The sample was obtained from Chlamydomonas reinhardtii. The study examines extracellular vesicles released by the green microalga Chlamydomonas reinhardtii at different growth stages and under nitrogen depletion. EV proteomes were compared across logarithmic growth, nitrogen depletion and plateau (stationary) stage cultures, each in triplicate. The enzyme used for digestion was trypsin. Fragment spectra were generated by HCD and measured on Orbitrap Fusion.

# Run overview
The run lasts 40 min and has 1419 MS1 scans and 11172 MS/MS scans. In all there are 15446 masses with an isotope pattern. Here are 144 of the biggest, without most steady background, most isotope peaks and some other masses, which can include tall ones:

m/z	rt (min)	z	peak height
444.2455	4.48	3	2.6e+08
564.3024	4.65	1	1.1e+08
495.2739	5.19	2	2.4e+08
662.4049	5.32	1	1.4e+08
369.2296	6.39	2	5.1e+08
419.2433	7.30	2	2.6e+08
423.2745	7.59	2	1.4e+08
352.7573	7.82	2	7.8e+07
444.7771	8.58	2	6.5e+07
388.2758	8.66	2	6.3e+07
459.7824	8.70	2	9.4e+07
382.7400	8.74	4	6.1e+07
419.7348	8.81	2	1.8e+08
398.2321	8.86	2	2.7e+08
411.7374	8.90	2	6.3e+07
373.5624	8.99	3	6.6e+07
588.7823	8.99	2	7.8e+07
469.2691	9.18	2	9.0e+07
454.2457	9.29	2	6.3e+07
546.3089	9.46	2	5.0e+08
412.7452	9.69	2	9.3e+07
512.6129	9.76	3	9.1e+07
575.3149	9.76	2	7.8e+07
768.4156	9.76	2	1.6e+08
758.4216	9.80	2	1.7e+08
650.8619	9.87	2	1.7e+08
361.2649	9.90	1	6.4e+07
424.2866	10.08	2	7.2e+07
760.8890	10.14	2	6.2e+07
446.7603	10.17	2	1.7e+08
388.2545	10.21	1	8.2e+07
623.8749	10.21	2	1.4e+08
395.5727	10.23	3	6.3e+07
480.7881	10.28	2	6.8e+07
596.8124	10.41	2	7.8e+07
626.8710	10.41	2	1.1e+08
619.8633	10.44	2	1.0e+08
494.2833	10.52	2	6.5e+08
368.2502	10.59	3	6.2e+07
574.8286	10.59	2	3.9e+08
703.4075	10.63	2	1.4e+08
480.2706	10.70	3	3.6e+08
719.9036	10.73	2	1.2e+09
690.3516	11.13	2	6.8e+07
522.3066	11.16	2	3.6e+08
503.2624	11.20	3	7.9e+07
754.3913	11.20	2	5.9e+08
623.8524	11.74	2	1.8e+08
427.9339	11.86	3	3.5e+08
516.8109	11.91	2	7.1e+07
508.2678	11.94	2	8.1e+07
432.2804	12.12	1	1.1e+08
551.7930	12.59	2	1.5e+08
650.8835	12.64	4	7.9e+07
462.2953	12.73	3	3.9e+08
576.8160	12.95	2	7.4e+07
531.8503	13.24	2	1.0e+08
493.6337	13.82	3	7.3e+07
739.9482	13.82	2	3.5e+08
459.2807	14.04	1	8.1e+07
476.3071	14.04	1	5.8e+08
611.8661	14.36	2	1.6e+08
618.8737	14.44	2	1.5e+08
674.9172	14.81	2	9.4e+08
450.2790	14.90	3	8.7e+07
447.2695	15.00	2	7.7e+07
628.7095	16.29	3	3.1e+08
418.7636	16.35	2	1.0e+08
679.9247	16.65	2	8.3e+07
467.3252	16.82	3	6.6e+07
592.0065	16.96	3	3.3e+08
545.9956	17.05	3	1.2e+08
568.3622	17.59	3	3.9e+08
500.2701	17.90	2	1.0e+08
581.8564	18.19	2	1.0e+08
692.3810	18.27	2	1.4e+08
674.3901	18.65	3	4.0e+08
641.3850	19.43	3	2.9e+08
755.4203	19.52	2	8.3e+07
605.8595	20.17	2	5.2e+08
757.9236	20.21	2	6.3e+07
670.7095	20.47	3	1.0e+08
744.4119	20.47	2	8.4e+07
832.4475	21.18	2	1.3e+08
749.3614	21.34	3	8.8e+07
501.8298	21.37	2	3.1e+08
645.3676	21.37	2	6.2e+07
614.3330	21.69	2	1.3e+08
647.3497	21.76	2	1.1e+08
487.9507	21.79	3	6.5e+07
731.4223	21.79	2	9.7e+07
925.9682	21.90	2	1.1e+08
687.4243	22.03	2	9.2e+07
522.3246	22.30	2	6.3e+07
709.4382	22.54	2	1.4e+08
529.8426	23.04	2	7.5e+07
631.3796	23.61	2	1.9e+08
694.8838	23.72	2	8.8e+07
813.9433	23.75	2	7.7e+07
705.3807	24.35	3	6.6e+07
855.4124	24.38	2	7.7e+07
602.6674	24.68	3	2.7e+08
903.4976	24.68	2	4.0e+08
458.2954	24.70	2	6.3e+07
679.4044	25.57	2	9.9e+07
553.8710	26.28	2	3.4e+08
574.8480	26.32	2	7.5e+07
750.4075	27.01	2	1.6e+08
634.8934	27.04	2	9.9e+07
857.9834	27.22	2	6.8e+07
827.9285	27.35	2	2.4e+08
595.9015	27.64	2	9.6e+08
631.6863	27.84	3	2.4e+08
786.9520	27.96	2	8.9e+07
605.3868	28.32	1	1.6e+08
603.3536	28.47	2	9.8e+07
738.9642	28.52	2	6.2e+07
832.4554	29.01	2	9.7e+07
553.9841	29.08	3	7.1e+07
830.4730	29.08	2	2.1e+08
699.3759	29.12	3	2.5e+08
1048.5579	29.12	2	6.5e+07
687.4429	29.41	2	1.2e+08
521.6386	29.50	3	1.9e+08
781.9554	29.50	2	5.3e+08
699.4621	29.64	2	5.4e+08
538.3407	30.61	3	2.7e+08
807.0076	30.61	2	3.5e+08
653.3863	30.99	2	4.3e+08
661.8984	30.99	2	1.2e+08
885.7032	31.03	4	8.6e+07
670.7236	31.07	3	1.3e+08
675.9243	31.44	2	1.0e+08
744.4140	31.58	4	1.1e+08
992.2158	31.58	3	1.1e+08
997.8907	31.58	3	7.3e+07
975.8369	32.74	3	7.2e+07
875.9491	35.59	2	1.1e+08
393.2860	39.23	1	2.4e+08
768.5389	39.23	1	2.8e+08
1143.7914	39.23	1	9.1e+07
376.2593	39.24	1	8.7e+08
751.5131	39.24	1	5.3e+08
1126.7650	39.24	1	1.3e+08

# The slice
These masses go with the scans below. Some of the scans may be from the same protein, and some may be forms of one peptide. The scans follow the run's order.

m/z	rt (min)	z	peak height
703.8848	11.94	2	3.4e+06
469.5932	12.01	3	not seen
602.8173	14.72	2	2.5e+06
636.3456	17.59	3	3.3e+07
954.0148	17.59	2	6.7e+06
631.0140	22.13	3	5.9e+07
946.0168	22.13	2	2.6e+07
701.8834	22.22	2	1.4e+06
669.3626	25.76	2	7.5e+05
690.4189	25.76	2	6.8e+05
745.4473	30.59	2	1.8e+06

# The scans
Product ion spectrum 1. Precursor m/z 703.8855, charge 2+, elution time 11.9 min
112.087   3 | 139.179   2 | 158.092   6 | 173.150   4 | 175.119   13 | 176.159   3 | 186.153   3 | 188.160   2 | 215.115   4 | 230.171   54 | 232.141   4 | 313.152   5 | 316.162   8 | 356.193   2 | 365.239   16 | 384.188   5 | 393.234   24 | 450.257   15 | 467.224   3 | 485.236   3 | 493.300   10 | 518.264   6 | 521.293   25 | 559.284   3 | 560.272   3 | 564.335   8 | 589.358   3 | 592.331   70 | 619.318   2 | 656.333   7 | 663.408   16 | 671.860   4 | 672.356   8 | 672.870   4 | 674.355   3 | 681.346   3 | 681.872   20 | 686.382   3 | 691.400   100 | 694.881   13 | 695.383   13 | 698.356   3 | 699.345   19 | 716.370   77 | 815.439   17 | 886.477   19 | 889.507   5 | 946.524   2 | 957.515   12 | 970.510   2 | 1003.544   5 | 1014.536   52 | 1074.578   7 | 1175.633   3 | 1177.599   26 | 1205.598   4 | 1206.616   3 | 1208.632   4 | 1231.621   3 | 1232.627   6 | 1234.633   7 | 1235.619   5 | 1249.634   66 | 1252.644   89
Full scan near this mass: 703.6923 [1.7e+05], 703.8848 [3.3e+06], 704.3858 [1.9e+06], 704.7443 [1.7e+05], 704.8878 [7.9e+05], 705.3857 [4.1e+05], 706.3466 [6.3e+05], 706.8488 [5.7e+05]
Explained peaks: {"y1 +R": 175.12, "y2 +G": 232.14, "y7": 619.32, "y8 +P": 716.37, "y9 +V": 815.44, "y10 +A": 886.48, "y11 +A": 957.52, "y12 +G": 1014.54, "b1 +(tmt)-Y": 393.23, "b2 +G": 450.26, "b3 +A": 521.29, "b4 +A": 592.33, "b5 +V": 691.40, "b7 +PT": 889.51, "b8 +G": 946.52, "b9 +G": 1003.54, "b10 +A": 1074.58, "b11 +T": 1175.63, "y1-NH3": 158.09, "y2-NH3": 215.12, "y3-NH3": 316.16, "y8-H2O": 698.36, "y8-NH3": 699.35, "a1": 365.24, "a3": 493.30, "a4": 564.34, "a5": 663.41, "prec-H2O²⁺": 694.88, "PTGG internal": 313.15, "PTGGA internal": 384.19, "PTGGAT internal": 485.24, "imm. R-NH3": 112.09, "cleaved tag": 230.17, "prec-H2O²⁺ 13C": 695.38}
Possible identities: {"(tmt)-YGAAVPTGGATGR": "confident"}
Protein: SRCR domain-containing protein (CHLRE_10g420850v5, A0A2K3D963)

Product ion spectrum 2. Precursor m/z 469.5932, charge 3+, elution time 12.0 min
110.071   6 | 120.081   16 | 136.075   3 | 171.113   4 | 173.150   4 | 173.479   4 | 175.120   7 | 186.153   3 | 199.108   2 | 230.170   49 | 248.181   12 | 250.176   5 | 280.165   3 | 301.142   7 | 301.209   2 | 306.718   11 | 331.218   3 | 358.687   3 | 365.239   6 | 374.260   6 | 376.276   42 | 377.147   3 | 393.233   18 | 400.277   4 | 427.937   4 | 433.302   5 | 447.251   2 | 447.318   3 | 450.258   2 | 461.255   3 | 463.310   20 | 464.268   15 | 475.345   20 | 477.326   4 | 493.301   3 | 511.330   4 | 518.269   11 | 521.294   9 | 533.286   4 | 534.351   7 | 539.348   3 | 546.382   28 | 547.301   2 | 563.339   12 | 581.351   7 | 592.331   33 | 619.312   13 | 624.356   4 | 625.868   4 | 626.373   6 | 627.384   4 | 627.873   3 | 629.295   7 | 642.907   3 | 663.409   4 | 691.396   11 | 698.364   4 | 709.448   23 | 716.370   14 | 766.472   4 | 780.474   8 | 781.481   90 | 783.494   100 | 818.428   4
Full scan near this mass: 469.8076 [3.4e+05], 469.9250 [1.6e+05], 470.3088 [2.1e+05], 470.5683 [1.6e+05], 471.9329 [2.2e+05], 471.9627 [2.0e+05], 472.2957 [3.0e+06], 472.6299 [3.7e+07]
Same neutral mass as scan 1, at another charge and at about the same time. The peaks in common include scan 1's b1, b2, b3, b4, b5, y1, y7 and y8.
Explained peaks: {"y1 +R": 175.12, "y5": 461.26, "y6 +G": 518.27, "y7 +T": 619.31, "y8 +P": 716.37, "y8²⁺": 358.69, "b1 +(tmt)-Y": 393.23, "b2 +G": 450.26, "b3 +A": 521.29, "b4 +A": 592.33, "b5 +V": 691.40, "y8-H2O": 698.36, "a1": 365.24, "a3": 493.30, "imm. Y": 136.08, "cleaved tag": 230.17}
Possible identities: {"(tmt)-YGAAVPTGGATGR": "confident"}
Protein: SRCR domain-containing protein (CHLRE_10g420850v5, A0A2K3D963)

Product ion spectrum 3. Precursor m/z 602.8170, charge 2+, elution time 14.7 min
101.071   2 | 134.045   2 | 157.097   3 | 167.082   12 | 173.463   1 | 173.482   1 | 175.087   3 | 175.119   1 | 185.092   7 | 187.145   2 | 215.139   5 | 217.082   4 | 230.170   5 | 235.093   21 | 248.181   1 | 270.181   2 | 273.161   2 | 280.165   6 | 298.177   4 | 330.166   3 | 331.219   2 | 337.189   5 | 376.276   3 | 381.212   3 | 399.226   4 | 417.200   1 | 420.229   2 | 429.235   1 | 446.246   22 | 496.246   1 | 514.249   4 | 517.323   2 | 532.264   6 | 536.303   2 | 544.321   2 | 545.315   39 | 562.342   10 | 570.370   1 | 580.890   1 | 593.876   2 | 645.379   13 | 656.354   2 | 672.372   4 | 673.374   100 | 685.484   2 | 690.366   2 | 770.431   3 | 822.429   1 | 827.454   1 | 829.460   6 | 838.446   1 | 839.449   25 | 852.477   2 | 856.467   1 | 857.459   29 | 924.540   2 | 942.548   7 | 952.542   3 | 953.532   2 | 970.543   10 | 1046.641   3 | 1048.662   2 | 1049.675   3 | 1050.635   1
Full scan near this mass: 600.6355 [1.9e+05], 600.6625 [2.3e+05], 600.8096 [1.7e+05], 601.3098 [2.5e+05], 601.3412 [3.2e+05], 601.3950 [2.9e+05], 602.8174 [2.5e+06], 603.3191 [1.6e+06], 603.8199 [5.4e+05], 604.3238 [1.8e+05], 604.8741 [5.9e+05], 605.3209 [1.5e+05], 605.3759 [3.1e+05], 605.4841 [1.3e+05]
Explained peaks: {"y1 +D": 134.05, "y2 +T": 235.09, "y5 +PSL": 532.26, "b1 +(tmt)-T": 331.22, "b2 +D": 446.25, "b3 +V": 545.32, "b4 +Q": 673.37, "b5 +P": 770.43, "b6 +S": 857.46, "b7 +L": 970.54, "y2-H2O": 217.08, "y3-H2O": 330.17, "y4-H2O": 417.20, "y5-H2O": 514.25, "b6-H2O": 839.45, "a3": 517.32, "a4": 645.38, "a6": 829.46, "a7": 942.55, "PS-CO internal": 157.10, "PS-H2O internal": 167.08, "PS internal": 185.09, "LT-CO internal": 187.15, "LT internal": 215.14, "PSL-H2O internal": 280.17, "PSL internal": 298.18, "PSLT internal": 399.23, "imm. Q": 101.07, "cleaved tag": 230.17}
Possible identities: {"(tmt)-TDVQPSLTD": "confident"}
Protein: Hydroxyproline-rich cell wall protein (CHLRE_16g693600v5, A0A2K3CSD7)

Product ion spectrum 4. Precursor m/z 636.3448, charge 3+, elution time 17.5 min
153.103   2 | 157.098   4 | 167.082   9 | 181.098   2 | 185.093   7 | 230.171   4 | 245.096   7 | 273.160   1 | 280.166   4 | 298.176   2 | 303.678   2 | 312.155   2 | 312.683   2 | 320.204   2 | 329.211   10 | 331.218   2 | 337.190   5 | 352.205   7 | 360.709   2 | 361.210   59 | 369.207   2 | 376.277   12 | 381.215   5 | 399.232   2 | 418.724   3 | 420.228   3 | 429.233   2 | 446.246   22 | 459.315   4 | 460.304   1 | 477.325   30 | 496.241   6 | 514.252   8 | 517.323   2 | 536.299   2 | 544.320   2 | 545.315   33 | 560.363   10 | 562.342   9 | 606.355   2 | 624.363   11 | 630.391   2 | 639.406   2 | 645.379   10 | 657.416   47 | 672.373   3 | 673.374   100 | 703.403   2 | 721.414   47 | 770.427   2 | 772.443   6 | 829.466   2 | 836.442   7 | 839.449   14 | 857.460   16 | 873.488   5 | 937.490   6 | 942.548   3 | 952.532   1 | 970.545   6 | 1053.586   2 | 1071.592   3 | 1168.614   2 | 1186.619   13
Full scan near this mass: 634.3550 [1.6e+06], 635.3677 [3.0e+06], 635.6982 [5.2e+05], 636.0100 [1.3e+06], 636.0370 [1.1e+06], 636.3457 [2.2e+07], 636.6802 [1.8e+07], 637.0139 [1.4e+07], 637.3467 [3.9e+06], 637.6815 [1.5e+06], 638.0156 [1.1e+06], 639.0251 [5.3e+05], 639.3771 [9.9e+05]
Against scan 3, the neutral mass is about 702.39 Da heavier. Recurring here: scan 3's b1, b2, b3, b4, b5, b6 and b7. Moved by the same mass: scan 3's y1 to 836.44 (y5 here), y2 to 937.49 (y6 here).
Explained peaks: {"y1 +K(tmt)": 376.28, "y2 +T": 477.33, "y3 +M(ox)": 624.36, "y3²⁺": 312.68, "y4 +P": 721.41, "y4²⁺": 361.21, "y5 +D": 836.44, "y5²⁺": 418.72, "y6 +T": 937.49, "b1 +(tmt)-T": 331.22, "b2 +D": 446.25, "b3 +V": 545.32, "b4 +Q": 673.37, "b5 +P": 770.43, "b6 +S": 857.46, "b7 +L": 970.55, "b8 +T": 1071.59, "b9 +D": 1186.62, "y2-H2O": 459.32, "y3-CH4SO": 560.36, "y3-H2O": 606.36, "y3-H2O²⁺": 303.68, "y4-CH4SO": 657.42, "y4-H2O": 703.40, "y4-CH4SO²⁺": 329.21, "y4-H2O²⁺": 352.21, "y5-CH4SO": 772.44, "y6-CH4SO": 873.49, "b6-H2O": 839.45, "b7-H2O": 952.53, "b8-H2O": 1053.59, "b9-H2O": 1168.61, "a3": 517.32, "a4": 645.38, "a6": 829.47, "a7": 942.55, "PS-CO internal": 157.10, "PS-H2O internal": 167.08, "PS internal": 185.09, "PM(ox) internal": 245.10, "PSL-H2O internal": 280.17, "PSL internal": 298.18, "PSLTD internal": 514.25, "cleaved tag": 230.17}
Possible identities: {"(tmt)-TDVQPSLTDPM(ox)TK(tmt)": "confident"}
Protein: Hydroxyproline-rich cell wall protein (CHLRE_16g693600v5, A0A2K3CSD7)

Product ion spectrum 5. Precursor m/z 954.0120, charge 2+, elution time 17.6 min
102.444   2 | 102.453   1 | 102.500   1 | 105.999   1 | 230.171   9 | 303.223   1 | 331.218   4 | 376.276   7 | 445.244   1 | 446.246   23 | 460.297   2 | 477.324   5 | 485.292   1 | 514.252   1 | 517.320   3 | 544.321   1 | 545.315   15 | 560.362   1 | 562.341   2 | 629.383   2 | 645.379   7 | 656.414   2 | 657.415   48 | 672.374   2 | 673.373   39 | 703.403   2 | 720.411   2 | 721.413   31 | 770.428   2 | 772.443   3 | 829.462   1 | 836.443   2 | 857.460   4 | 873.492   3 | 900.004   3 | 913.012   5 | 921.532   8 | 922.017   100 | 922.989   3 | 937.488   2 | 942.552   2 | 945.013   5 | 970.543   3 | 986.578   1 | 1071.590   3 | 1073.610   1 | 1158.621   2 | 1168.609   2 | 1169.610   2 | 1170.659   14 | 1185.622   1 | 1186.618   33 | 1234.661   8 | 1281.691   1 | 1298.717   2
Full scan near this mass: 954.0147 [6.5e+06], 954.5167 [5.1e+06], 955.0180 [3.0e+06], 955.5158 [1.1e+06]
The same neutral mass as scan 4, in a different charge state and at about the same time. The peaks in common include that scan's b7, b8, b9, y1, y2, y4, y5 and y6.
Explained peaks: {"y1 +K(tmt)": 376.28, "y2 +T": 477.32, "y4 +PM(ox)": 721.41, "y5 +D": 836.44, "y6 +T": 937.49, "y9 +PSL": 1234.66, "b1 +(tmt)-T": 331.22, "b2 +D": 446.25, "b3 +V": 545.32, "b4 +Q": 673.37, "b5 +P": 770.43, "b6 +S": 857.46, "b7 +L": 970.54, "b8 +T": 1071.59, "b9 +D": 1186.62, "y2-NH3": 460.30, "y3-CH4SO": 560.36, "y4-CH4SO": 657.42, "y4-H2O": 703.40, "y5-CH4SO": 772.44, "y6-CH4SO": 873.49, "y7-CH4SO": 986.58, "y8-CH4SO": 1073.61, "y9-CH4SO": 1170.66, "y10-CH4SO": 1298.72, "b9-H2O": 1168.61, "a1": 303.22, "a3": 517.32, "a4": 645.38, "a6": 829.46, "a7": 942.55, "a9": 1158.62, "prec-CH4SO²⁺": 922.02, "prec-H2O²⁺": 945.01, "PSLTD internal": 514.25, "cleaved tag": 230.17, "b9-H2O 13C": 1169.61}
Possible identities: {"(tmt)-TDVQPSLTDPM(ox)TK(tmt)": "confident"}
Protein: Hydroxyproline-rich cell wall protein (CHLRE_16g693600v5, A0A2K3CSD7)

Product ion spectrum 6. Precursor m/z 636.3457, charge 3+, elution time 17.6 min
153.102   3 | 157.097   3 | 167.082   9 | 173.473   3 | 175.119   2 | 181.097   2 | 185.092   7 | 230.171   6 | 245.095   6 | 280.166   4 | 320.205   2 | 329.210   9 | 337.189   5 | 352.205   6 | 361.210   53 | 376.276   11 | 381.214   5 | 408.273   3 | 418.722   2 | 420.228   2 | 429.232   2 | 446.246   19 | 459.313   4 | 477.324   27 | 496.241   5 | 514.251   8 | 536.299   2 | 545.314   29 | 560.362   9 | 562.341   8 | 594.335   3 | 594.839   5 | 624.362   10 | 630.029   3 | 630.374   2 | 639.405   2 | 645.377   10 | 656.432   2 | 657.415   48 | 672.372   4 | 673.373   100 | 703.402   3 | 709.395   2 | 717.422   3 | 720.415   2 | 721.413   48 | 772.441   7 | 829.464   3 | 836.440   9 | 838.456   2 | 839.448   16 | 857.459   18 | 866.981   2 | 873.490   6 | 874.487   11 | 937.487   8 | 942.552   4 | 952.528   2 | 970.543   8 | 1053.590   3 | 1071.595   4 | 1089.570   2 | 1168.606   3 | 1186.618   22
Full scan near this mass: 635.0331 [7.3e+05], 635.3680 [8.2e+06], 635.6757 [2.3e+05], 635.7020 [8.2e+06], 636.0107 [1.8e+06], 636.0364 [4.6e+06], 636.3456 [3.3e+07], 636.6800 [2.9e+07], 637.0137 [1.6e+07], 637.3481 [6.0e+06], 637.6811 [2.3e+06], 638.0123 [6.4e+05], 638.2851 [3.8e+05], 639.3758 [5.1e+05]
The same precursor as scan 4 and at about the same time. Recurring here: that scan's y1, y2, y3, y4, y4²⁺, y5, y5²⁺ and y6.
Explained peaks: {"y1 +K(tmt)": 376.28, "y2 +T": 477.32, "y3 +M(ox)": 624.36, "y4 +P": 721.41, "y4²⁺": 361.21, "y5 +D": 836.44, "y5²⁺": 418.72, "y6 +T": 937.49, "b2 +(tmt)-TD": 446.25, "b3 +V": 545.31, "b4 +Q": 673.37, "b6 +PS": 857.46, "b7 +L": 970.54, "b8 +T": 1071.60, "b9 +D": 1186.62, "y2-H2O": 459.31, "y3-CH4SO": 560.36, "y4-CH4SO": 657.42, "y4-H2O": 703.40, "y4-CH4SO²⁺": 329.21, "y4-H2O²⁺": 352.21, "y5-CH4SO": 772.44, "y6-CH4SO": 873.49, "b6-H2O": 839.45, "b7-H2O": 952.53, "b9-H2O": 1168.61, "a4": 645.38, "a6": 829.46, "a7": 942.55, "PS-CO internal": 157.10, "PS-H2O internal": 167.08, "PS internal": 185.09, "PM(ox) internal": 245.10, "PSLTD internal": 514.25, "cleaved tag": 230.17}
Possible identities: {"(tmt)-TDVQPSLTDPM(ox)TK(tmt)": "confident"}
Protein: Hydroxyproline-rich cell wall protein (CHLRE_16g693600v5, A0A2K3CSD7)

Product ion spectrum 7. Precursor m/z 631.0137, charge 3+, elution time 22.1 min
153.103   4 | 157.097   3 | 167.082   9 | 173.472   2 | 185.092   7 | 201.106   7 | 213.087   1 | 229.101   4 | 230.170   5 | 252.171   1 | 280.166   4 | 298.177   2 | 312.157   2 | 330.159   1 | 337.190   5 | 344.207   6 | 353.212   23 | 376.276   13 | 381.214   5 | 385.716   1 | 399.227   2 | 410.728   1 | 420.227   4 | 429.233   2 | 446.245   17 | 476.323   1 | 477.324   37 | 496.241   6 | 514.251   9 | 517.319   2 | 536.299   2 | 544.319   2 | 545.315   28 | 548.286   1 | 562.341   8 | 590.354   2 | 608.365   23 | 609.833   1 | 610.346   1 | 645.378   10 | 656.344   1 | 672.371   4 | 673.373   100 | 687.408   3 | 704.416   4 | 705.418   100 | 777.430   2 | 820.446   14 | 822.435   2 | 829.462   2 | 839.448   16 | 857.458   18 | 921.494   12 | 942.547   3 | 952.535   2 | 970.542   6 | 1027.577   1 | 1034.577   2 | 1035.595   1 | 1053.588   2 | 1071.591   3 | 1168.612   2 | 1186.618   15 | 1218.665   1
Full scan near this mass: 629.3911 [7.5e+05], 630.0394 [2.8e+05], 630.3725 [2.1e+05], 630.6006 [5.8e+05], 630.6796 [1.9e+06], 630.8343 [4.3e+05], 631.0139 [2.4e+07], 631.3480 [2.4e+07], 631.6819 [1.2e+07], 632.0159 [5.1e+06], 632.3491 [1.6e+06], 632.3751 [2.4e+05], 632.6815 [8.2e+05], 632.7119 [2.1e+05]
Compared with scan 5, this peptide measures about 15.99 Da lighter. The peaks in common include that scan's b3, b4, b6, b7, b8, b9, y1 and y2. Shifted by that mass: that scan's y4 to 705.42, y5 to 820.45, y6 to 921.49, y9 to 1218.67.
Explained peaks: {"y1 +K(tmt)": 376.28, "y2 +T": 477.32, "y3 +M": 608.37, "y4 +P": 705.42, "y4²⁺": 353.21, "y5 +D": 820.45, "y5²⁺": 410.73, "y6 +T": 921.49, "y7 +L": 1034.58, "y9 +PS": 1218.67, "y9²⁺": 609.83, "b2 +(tmt)-TD": 446.25, "b3 +V": 545.32, "b4 +Q": 673.37, "b6 +PS": 857.46, "b7 +L": 970.54, "b8 +T": 1071.59, "b9 +D": 1186.62, "y3-H2O": 590.35, "y4-H2O": 687.41, "y4-H2O²⁺": 344.21, "b4-NH3": 656.34, "b6-H2O": 839.45, "b7-H2O": 952.54, "b8-H2O": 1053.59, "b9-H2O": 1168.61, "a3": 517.32, "a4": 645.38, "a6": 829.46, "a7": 942.55, "PS-CO internal": 157.10, "PS-H2O internal": 167.08, "PS internal": 185.09, "PM-CO internal": 201.11, "DP internal": 213.09, "PM internal": 229.10, "PSL-H2O internal": 280.17, "PSL internal": 298.18, "PSLT internal": 399.23, "PSLTD internal": 514.25, "cleaved tag": 230.17}
Possible identities: {"(tmt)-TDVQPSLTDPMTK(tmt)": "confident"}
Protein: Hydroxyproline-rich cell wall protein (CHLRE_16g693600v5, A0A2K3CSD7)

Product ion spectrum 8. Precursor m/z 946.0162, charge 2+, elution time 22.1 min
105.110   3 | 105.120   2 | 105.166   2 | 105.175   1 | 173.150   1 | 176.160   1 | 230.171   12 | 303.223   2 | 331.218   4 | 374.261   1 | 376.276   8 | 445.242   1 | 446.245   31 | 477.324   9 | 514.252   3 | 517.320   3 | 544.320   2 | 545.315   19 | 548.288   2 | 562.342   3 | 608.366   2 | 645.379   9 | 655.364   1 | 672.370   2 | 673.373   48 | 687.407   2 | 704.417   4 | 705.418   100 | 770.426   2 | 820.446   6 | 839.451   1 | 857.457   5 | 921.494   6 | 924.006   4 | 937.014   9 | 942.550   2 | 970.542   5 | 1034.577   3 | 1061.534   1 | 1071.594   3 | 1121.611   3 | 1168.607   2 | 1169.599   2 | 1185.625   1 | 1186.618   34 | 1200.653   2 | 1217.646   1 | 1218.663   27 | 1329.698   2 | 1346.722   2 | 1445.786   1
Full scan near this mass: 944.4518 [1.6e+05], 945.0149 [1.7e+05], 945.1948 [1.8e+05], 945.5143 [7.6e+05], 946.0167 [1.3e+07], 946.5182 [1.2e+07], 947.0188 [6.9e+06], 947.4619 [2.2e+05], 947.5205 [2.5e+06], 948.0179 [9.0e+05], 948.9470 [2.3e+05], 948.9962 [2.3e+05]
The same neutral mass as scan 7, in a different charge state and at about the same time. Recurring here: scan 7's y1, y2, y3, y4, y5, y6, y7 and y9.
Explained peaks: {"y1 +K(tmt)": 376.28, "y2 +T": 477.32, "y3 +M": 608.37, "y4 +P": 705.42, "y5 +D": 820.45, "y6 +T": 921.49, "y7 +L": 1034.58, "y8 +S": 1121.61, "y9 +P": 1218.66, "y10 +Q": 1346.72, "y11 +V": 1445.79, "b1 +(tmt)-T": 331.22, "b2 +D": 446.25, "b3 +V": 545.32, "b4 +Q": 673.37, "b5 +P": 770.43, "b6 +S": 857.46, "b7 +L": 970.54, "b8 +T": 1071.59, "b9 +D": 1186.62, "y4-H2O": 687.41, "y9-H2O": 1200.65, "y10-NH3": 1329.70, "b4-H2O": 655.36, "b6-H2O": 839.45, "b9-H2O": 1168.61, "b9-NH3": 1169.60, "a1": 303.22, "a3": 517.32, "a4": 645.38, "a7": 942.55, "prec-H2O²⁺": 937.01, "PSLTD internal": 514.25, "cleaved tag": 230.17}
Possible identities: {"(tmt)-TDVQPSLTDPMTK(tmt)": "confident"}
Protein: Hydroxyproline-rich cell wall protein (CHLRE_16g693600v5, A0A2K3CSD7)

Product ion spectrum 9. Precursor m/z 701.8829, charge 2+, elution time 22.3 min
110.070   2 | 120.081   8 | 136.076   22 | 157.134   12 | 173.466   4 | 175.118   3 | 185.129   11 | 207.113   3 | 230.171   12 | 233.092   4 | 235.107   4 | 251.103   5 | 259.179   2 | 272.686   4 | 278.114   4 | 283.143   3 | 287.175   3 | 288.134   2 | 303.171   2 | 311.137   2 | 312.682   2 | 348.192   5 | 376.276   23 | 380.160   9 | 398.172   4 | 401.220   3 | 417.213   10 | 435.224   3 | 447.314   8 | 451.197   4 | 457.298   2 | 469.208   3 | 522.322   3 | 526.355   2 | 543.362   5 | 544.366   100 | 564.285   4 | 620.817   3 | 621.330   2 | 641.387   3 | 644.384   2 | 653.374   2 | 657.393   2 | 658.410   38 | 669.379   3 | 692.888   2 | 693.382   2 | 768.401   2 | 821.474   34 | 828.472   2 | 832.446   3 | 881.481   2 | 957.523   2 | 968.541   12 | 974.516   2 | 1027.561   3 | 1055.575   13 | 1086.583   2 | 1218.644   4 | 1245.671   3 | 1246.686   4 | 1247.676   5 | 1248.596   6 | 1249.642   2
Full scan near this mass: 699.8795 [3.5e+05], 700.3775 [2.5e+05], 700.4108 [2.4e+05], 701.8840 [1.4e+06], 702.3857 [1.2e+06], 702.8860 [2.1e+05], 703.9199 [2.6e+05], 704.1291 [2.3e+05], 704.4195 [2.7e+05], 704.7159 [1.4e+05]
Explained peaks: {"y1 +K(tmt)": 376.28, "y2 +A": 447.31, "y3 +P": 544.37, "y4 +N": 658.41, "y5 +Y": 821.47, "y6 +F": 968.54, "y7 +S": 1055.58, "y8 +Y": 1218.64, "b2 +AI": 185.13, "b3 +Y": 348.19, "b4 +S": 435.22, "y3-H2O": 526.36, "y4-NH3": 641.39, "b4-H2O": 417.21, "b5-H2O": 564.29, "a2": 157.13, "SF-CO internal": 207.11, "YS-H2O internal": 233.09, "SF internal": 235.11, "YS internal": 251.10, "YN internal": 278.11, "NPA internal": 283.14, "FY internal": 311.14, "YSF-H2O internal": 380.16, "YSF internal": 398.17, "imm. F": 120.08, "imm. Y": 136.08, "cleaved tag": 230.17}
Possible identities: {"AIYSFYNPAK(tmt)": "confident"}
Protein: Hydroxyproline-rich cell wall protein (CHLRE_16g693600v5, A0A2K3CSD7)

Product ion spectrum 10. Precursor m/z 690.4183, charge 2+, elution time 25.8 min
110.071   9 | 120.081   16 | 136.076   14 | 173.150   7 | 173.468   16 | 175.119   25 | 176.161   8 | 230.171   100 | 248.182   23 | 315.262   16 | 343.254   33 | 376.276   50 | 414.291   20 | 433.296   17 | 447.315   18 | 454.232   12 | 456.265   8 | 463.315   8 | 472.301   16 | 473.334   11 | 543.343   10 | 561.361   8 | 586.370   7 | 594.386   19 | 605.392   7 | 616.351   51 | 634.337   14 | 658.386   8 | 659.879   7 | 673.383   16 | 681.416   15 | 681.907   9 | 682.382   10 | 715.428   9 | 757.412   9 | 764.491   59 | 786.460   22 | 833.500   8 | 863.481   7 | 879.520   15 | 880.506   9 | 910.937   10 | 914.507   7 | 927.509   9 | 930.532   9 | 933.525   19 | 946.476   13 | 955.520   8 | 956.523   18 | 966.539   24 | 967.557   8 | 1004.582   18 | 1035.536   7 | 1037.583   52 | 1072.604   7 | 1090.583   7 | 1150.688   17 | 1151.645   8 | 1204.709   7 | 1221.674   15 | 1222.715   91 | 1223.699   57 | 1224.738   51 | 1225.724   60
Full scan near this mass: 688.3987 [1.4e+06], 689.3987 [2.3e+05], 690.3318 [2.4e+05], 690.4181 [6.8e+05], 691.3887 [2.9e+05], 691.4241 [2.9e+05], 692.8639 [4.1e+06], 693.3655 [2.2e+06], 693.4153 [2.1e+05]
Explained peaks: {"y1 +K(tmt)": 376.28, "y2 +A": 447.32, "y3 +F": 594.39, "y5 +GL": 764.49, "y6 +D": 879.52, "y7 +S": 966.54, "y8 +A": 1037.58, "b1 +(tmt)-I": 343.25, "b2 +A": 414.29, "b4 +SD": 616.35, "b5 +G": 673.38, "b6 +L": 786.46, "b7 +F": 933.53, "a1": 315.26, "a3": 473.33, "prec-H2O²⁺": 681.42, "prec-NH3²⁺": 681.91, "imm. F": 120.08, "cleaved tag": 230.17}
Possible identities: {"(tmt)-IASDGLFAK(tmt)": "confident"}
Protein: Hydroxyproline-rich cell wall protein (CHLRE_16g693600v5, A0A2K3CSD7)

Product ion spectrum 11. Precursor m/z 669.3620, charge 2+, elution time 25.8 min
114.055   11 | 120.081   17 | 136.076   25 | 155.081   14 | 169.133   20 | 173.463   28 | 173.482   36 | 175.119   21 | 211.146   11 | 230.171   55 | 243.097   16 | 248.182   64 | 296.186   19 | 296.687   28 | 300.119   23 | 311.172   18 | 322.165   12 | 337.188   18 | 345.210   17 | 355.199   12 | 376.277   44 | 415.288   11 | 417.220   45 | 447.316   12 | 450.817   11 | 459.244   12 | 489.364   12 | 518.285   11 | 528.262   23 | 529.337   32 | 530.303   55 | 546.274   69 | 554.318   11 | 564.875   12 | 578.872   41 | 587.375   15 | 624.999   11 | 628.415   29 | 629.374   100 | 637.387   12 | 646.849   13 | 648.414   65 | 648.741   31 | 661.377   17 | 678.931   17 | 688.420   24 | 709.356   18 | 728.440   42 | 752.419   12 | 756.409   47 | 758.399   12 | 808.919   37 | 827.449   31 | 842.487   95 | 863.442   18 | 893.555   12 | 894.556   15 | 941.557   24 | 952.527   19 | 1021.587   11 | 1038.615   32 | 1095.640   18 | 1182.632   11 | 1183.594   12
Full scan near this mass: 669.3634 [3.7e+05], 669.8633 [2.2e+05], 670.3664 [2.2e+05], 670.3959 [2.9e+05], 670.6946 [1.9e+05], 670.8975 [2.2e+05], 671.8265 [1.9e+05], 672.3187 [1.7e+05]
Explained peaks: {"y1 +R": 175.12, "y5": 417.22, "y6 +L": 530.30, "y7 +V": 629.37, "y8 +V": 728.44, "y9 +N": 842.49, "y10 +V": 941.56, "y11 +P": 1038.62, "y12 +G": 1095.64, "b1 +(ac)-A": 114.06, "b2 +E": 243.10, "b3 +G": 300.12, "b7": 709.36, "y11-NH3": 1021.59, "PVN internal": 311.17}
Possible identities: {"(ac)-AEGPVNVVLGAGGR": "confident"}
Protein: NAD(P)-binding domain-containing protein (CHLRE_13g575850v5, A8HT63)

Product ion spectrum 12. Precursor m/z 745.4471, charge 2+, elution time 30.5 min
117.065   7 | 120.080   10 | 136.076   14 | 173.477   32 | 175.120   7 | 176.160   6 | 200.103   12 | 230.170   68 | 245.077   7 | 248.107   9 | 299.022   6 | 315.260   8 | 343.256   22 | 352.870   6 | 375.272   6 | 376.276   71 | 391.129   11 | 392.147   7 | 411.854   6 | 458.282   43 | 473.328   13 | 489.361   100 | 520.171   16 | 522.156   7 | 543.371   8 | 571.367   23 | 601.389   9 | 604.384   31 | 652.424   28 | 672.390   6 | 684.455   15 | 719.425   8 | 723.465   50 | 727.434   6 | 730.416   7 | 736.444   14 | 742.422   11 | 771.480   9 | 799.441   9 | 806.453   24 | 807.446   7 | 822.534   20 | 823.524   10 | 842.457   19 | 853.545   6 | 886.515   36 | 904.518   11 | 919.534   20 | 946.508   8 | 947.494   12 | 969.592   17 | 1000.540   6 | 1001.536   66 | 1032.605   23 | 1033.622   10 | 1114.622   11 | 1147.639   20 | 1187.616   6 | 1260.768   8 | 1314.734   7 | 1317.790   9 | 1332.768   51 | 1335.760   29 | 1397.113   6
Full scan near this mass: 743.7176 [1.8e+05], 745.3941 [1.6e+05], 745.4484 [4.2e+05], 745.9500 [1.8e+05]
Explained peaks: {"y1 +K(tmt)": 376.28, "y2 +I": 489.36, "y3 +N(deam)": 604.38, "y4 +D": 719.43, "y5 +S": 806.45, "y6 +L": 919.53, "y7 +I": 1032.61, "y8 +D": 1147.64, "b1 +(tmt)-L": 343.26, "b2 +D": 458.28, "b3 +I": 571.37, "b4 +L": 684.46, "b5 +S": 771.48, "b6 +D": 886.52, "b7 +N(deam)": 1001.54, "b8 +I": 1114.62, "a1": 315.26, "a3": 543.37, "prec-H2O²⁺": 736.44, "cleaved tag": 230.17}
Possible identities: {"(tmt)-LDILSDN(deam)IK(tmt)": "confident"}
Protein: Hydroxyproline-rich cell wall protein (CHLRE_16g693600v5, A0A2K3CSD7)

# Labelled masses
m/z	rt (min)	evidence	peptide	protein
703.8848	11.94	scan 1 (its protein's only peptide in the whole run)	(tmt)-YGAAVPTGGATGR	SRCR domain-containing protein (A0A2K3D963) (rests on one peptide)
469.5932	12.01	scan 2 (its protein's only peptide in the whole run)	(tmt)-YGAAVPTGGATGR	SRCR domain-containing protein (A0A2K3D963) (rests on one peptide)
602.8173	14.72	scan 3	(tmt)-TDVQPSLTD	Hydroxyproline-rich cell wall protein (A0A2K3CSD7)
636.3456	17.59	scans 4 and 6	(tmt)-TDVQPSLTDPM(ox)TK(tmt)	Hydroxyproline-rich cell wall protein (A0A2K3CSD7)
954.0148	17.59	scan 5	(tmt)-TDVQPSLTDPM(ox)TK(tmt)	Hydroxyproline-rich cell wall protein (A0A2K3CSD7)
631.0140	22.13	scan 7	(tmt)-TDVQPSLTDPMTK(tmt)	Hydroxyproline-rich cell wall protein (A0A2K3CSD7)
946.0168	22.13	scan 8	(tmt)-TDVQPSLTDPMTK(tmt)	Hydroxyproline-rich cell wall protein (A0A2K3CSD7)
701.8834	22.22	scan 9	AIYSFYNPAK(tmt)	Hydroxyproline-rich cell wall protein (A0A2K3CSD7)
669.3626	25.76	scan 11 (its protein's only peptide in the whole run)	(ac)-AEGPVNVVLGAGGR	NAD(P)-binding domain-containing protein (A8HT63) (rests on one peptide)
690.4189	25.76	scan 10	(tmt)-IASDGLFAK(tmt)	Hydroxyproline-rich cell wall protein (A0A2K3CSD7)
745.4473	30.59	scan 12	(tmt)-LDILSDN(deam)IK(tmt)	Hydroxyproline-rich cell wall protein (A0A2K3CSD7)

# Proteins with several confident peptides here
- Scans 3, 4, 5, 6, 7, 8, 9, 10 and 12: 5 peptides of Hydroxyproline-rich cell wall protein (CHLRE_16g693600v5, A0A2K3CSD7). These scans cover residues 35-43, 54-66, 145-153 and 176-185 of its 385 residues.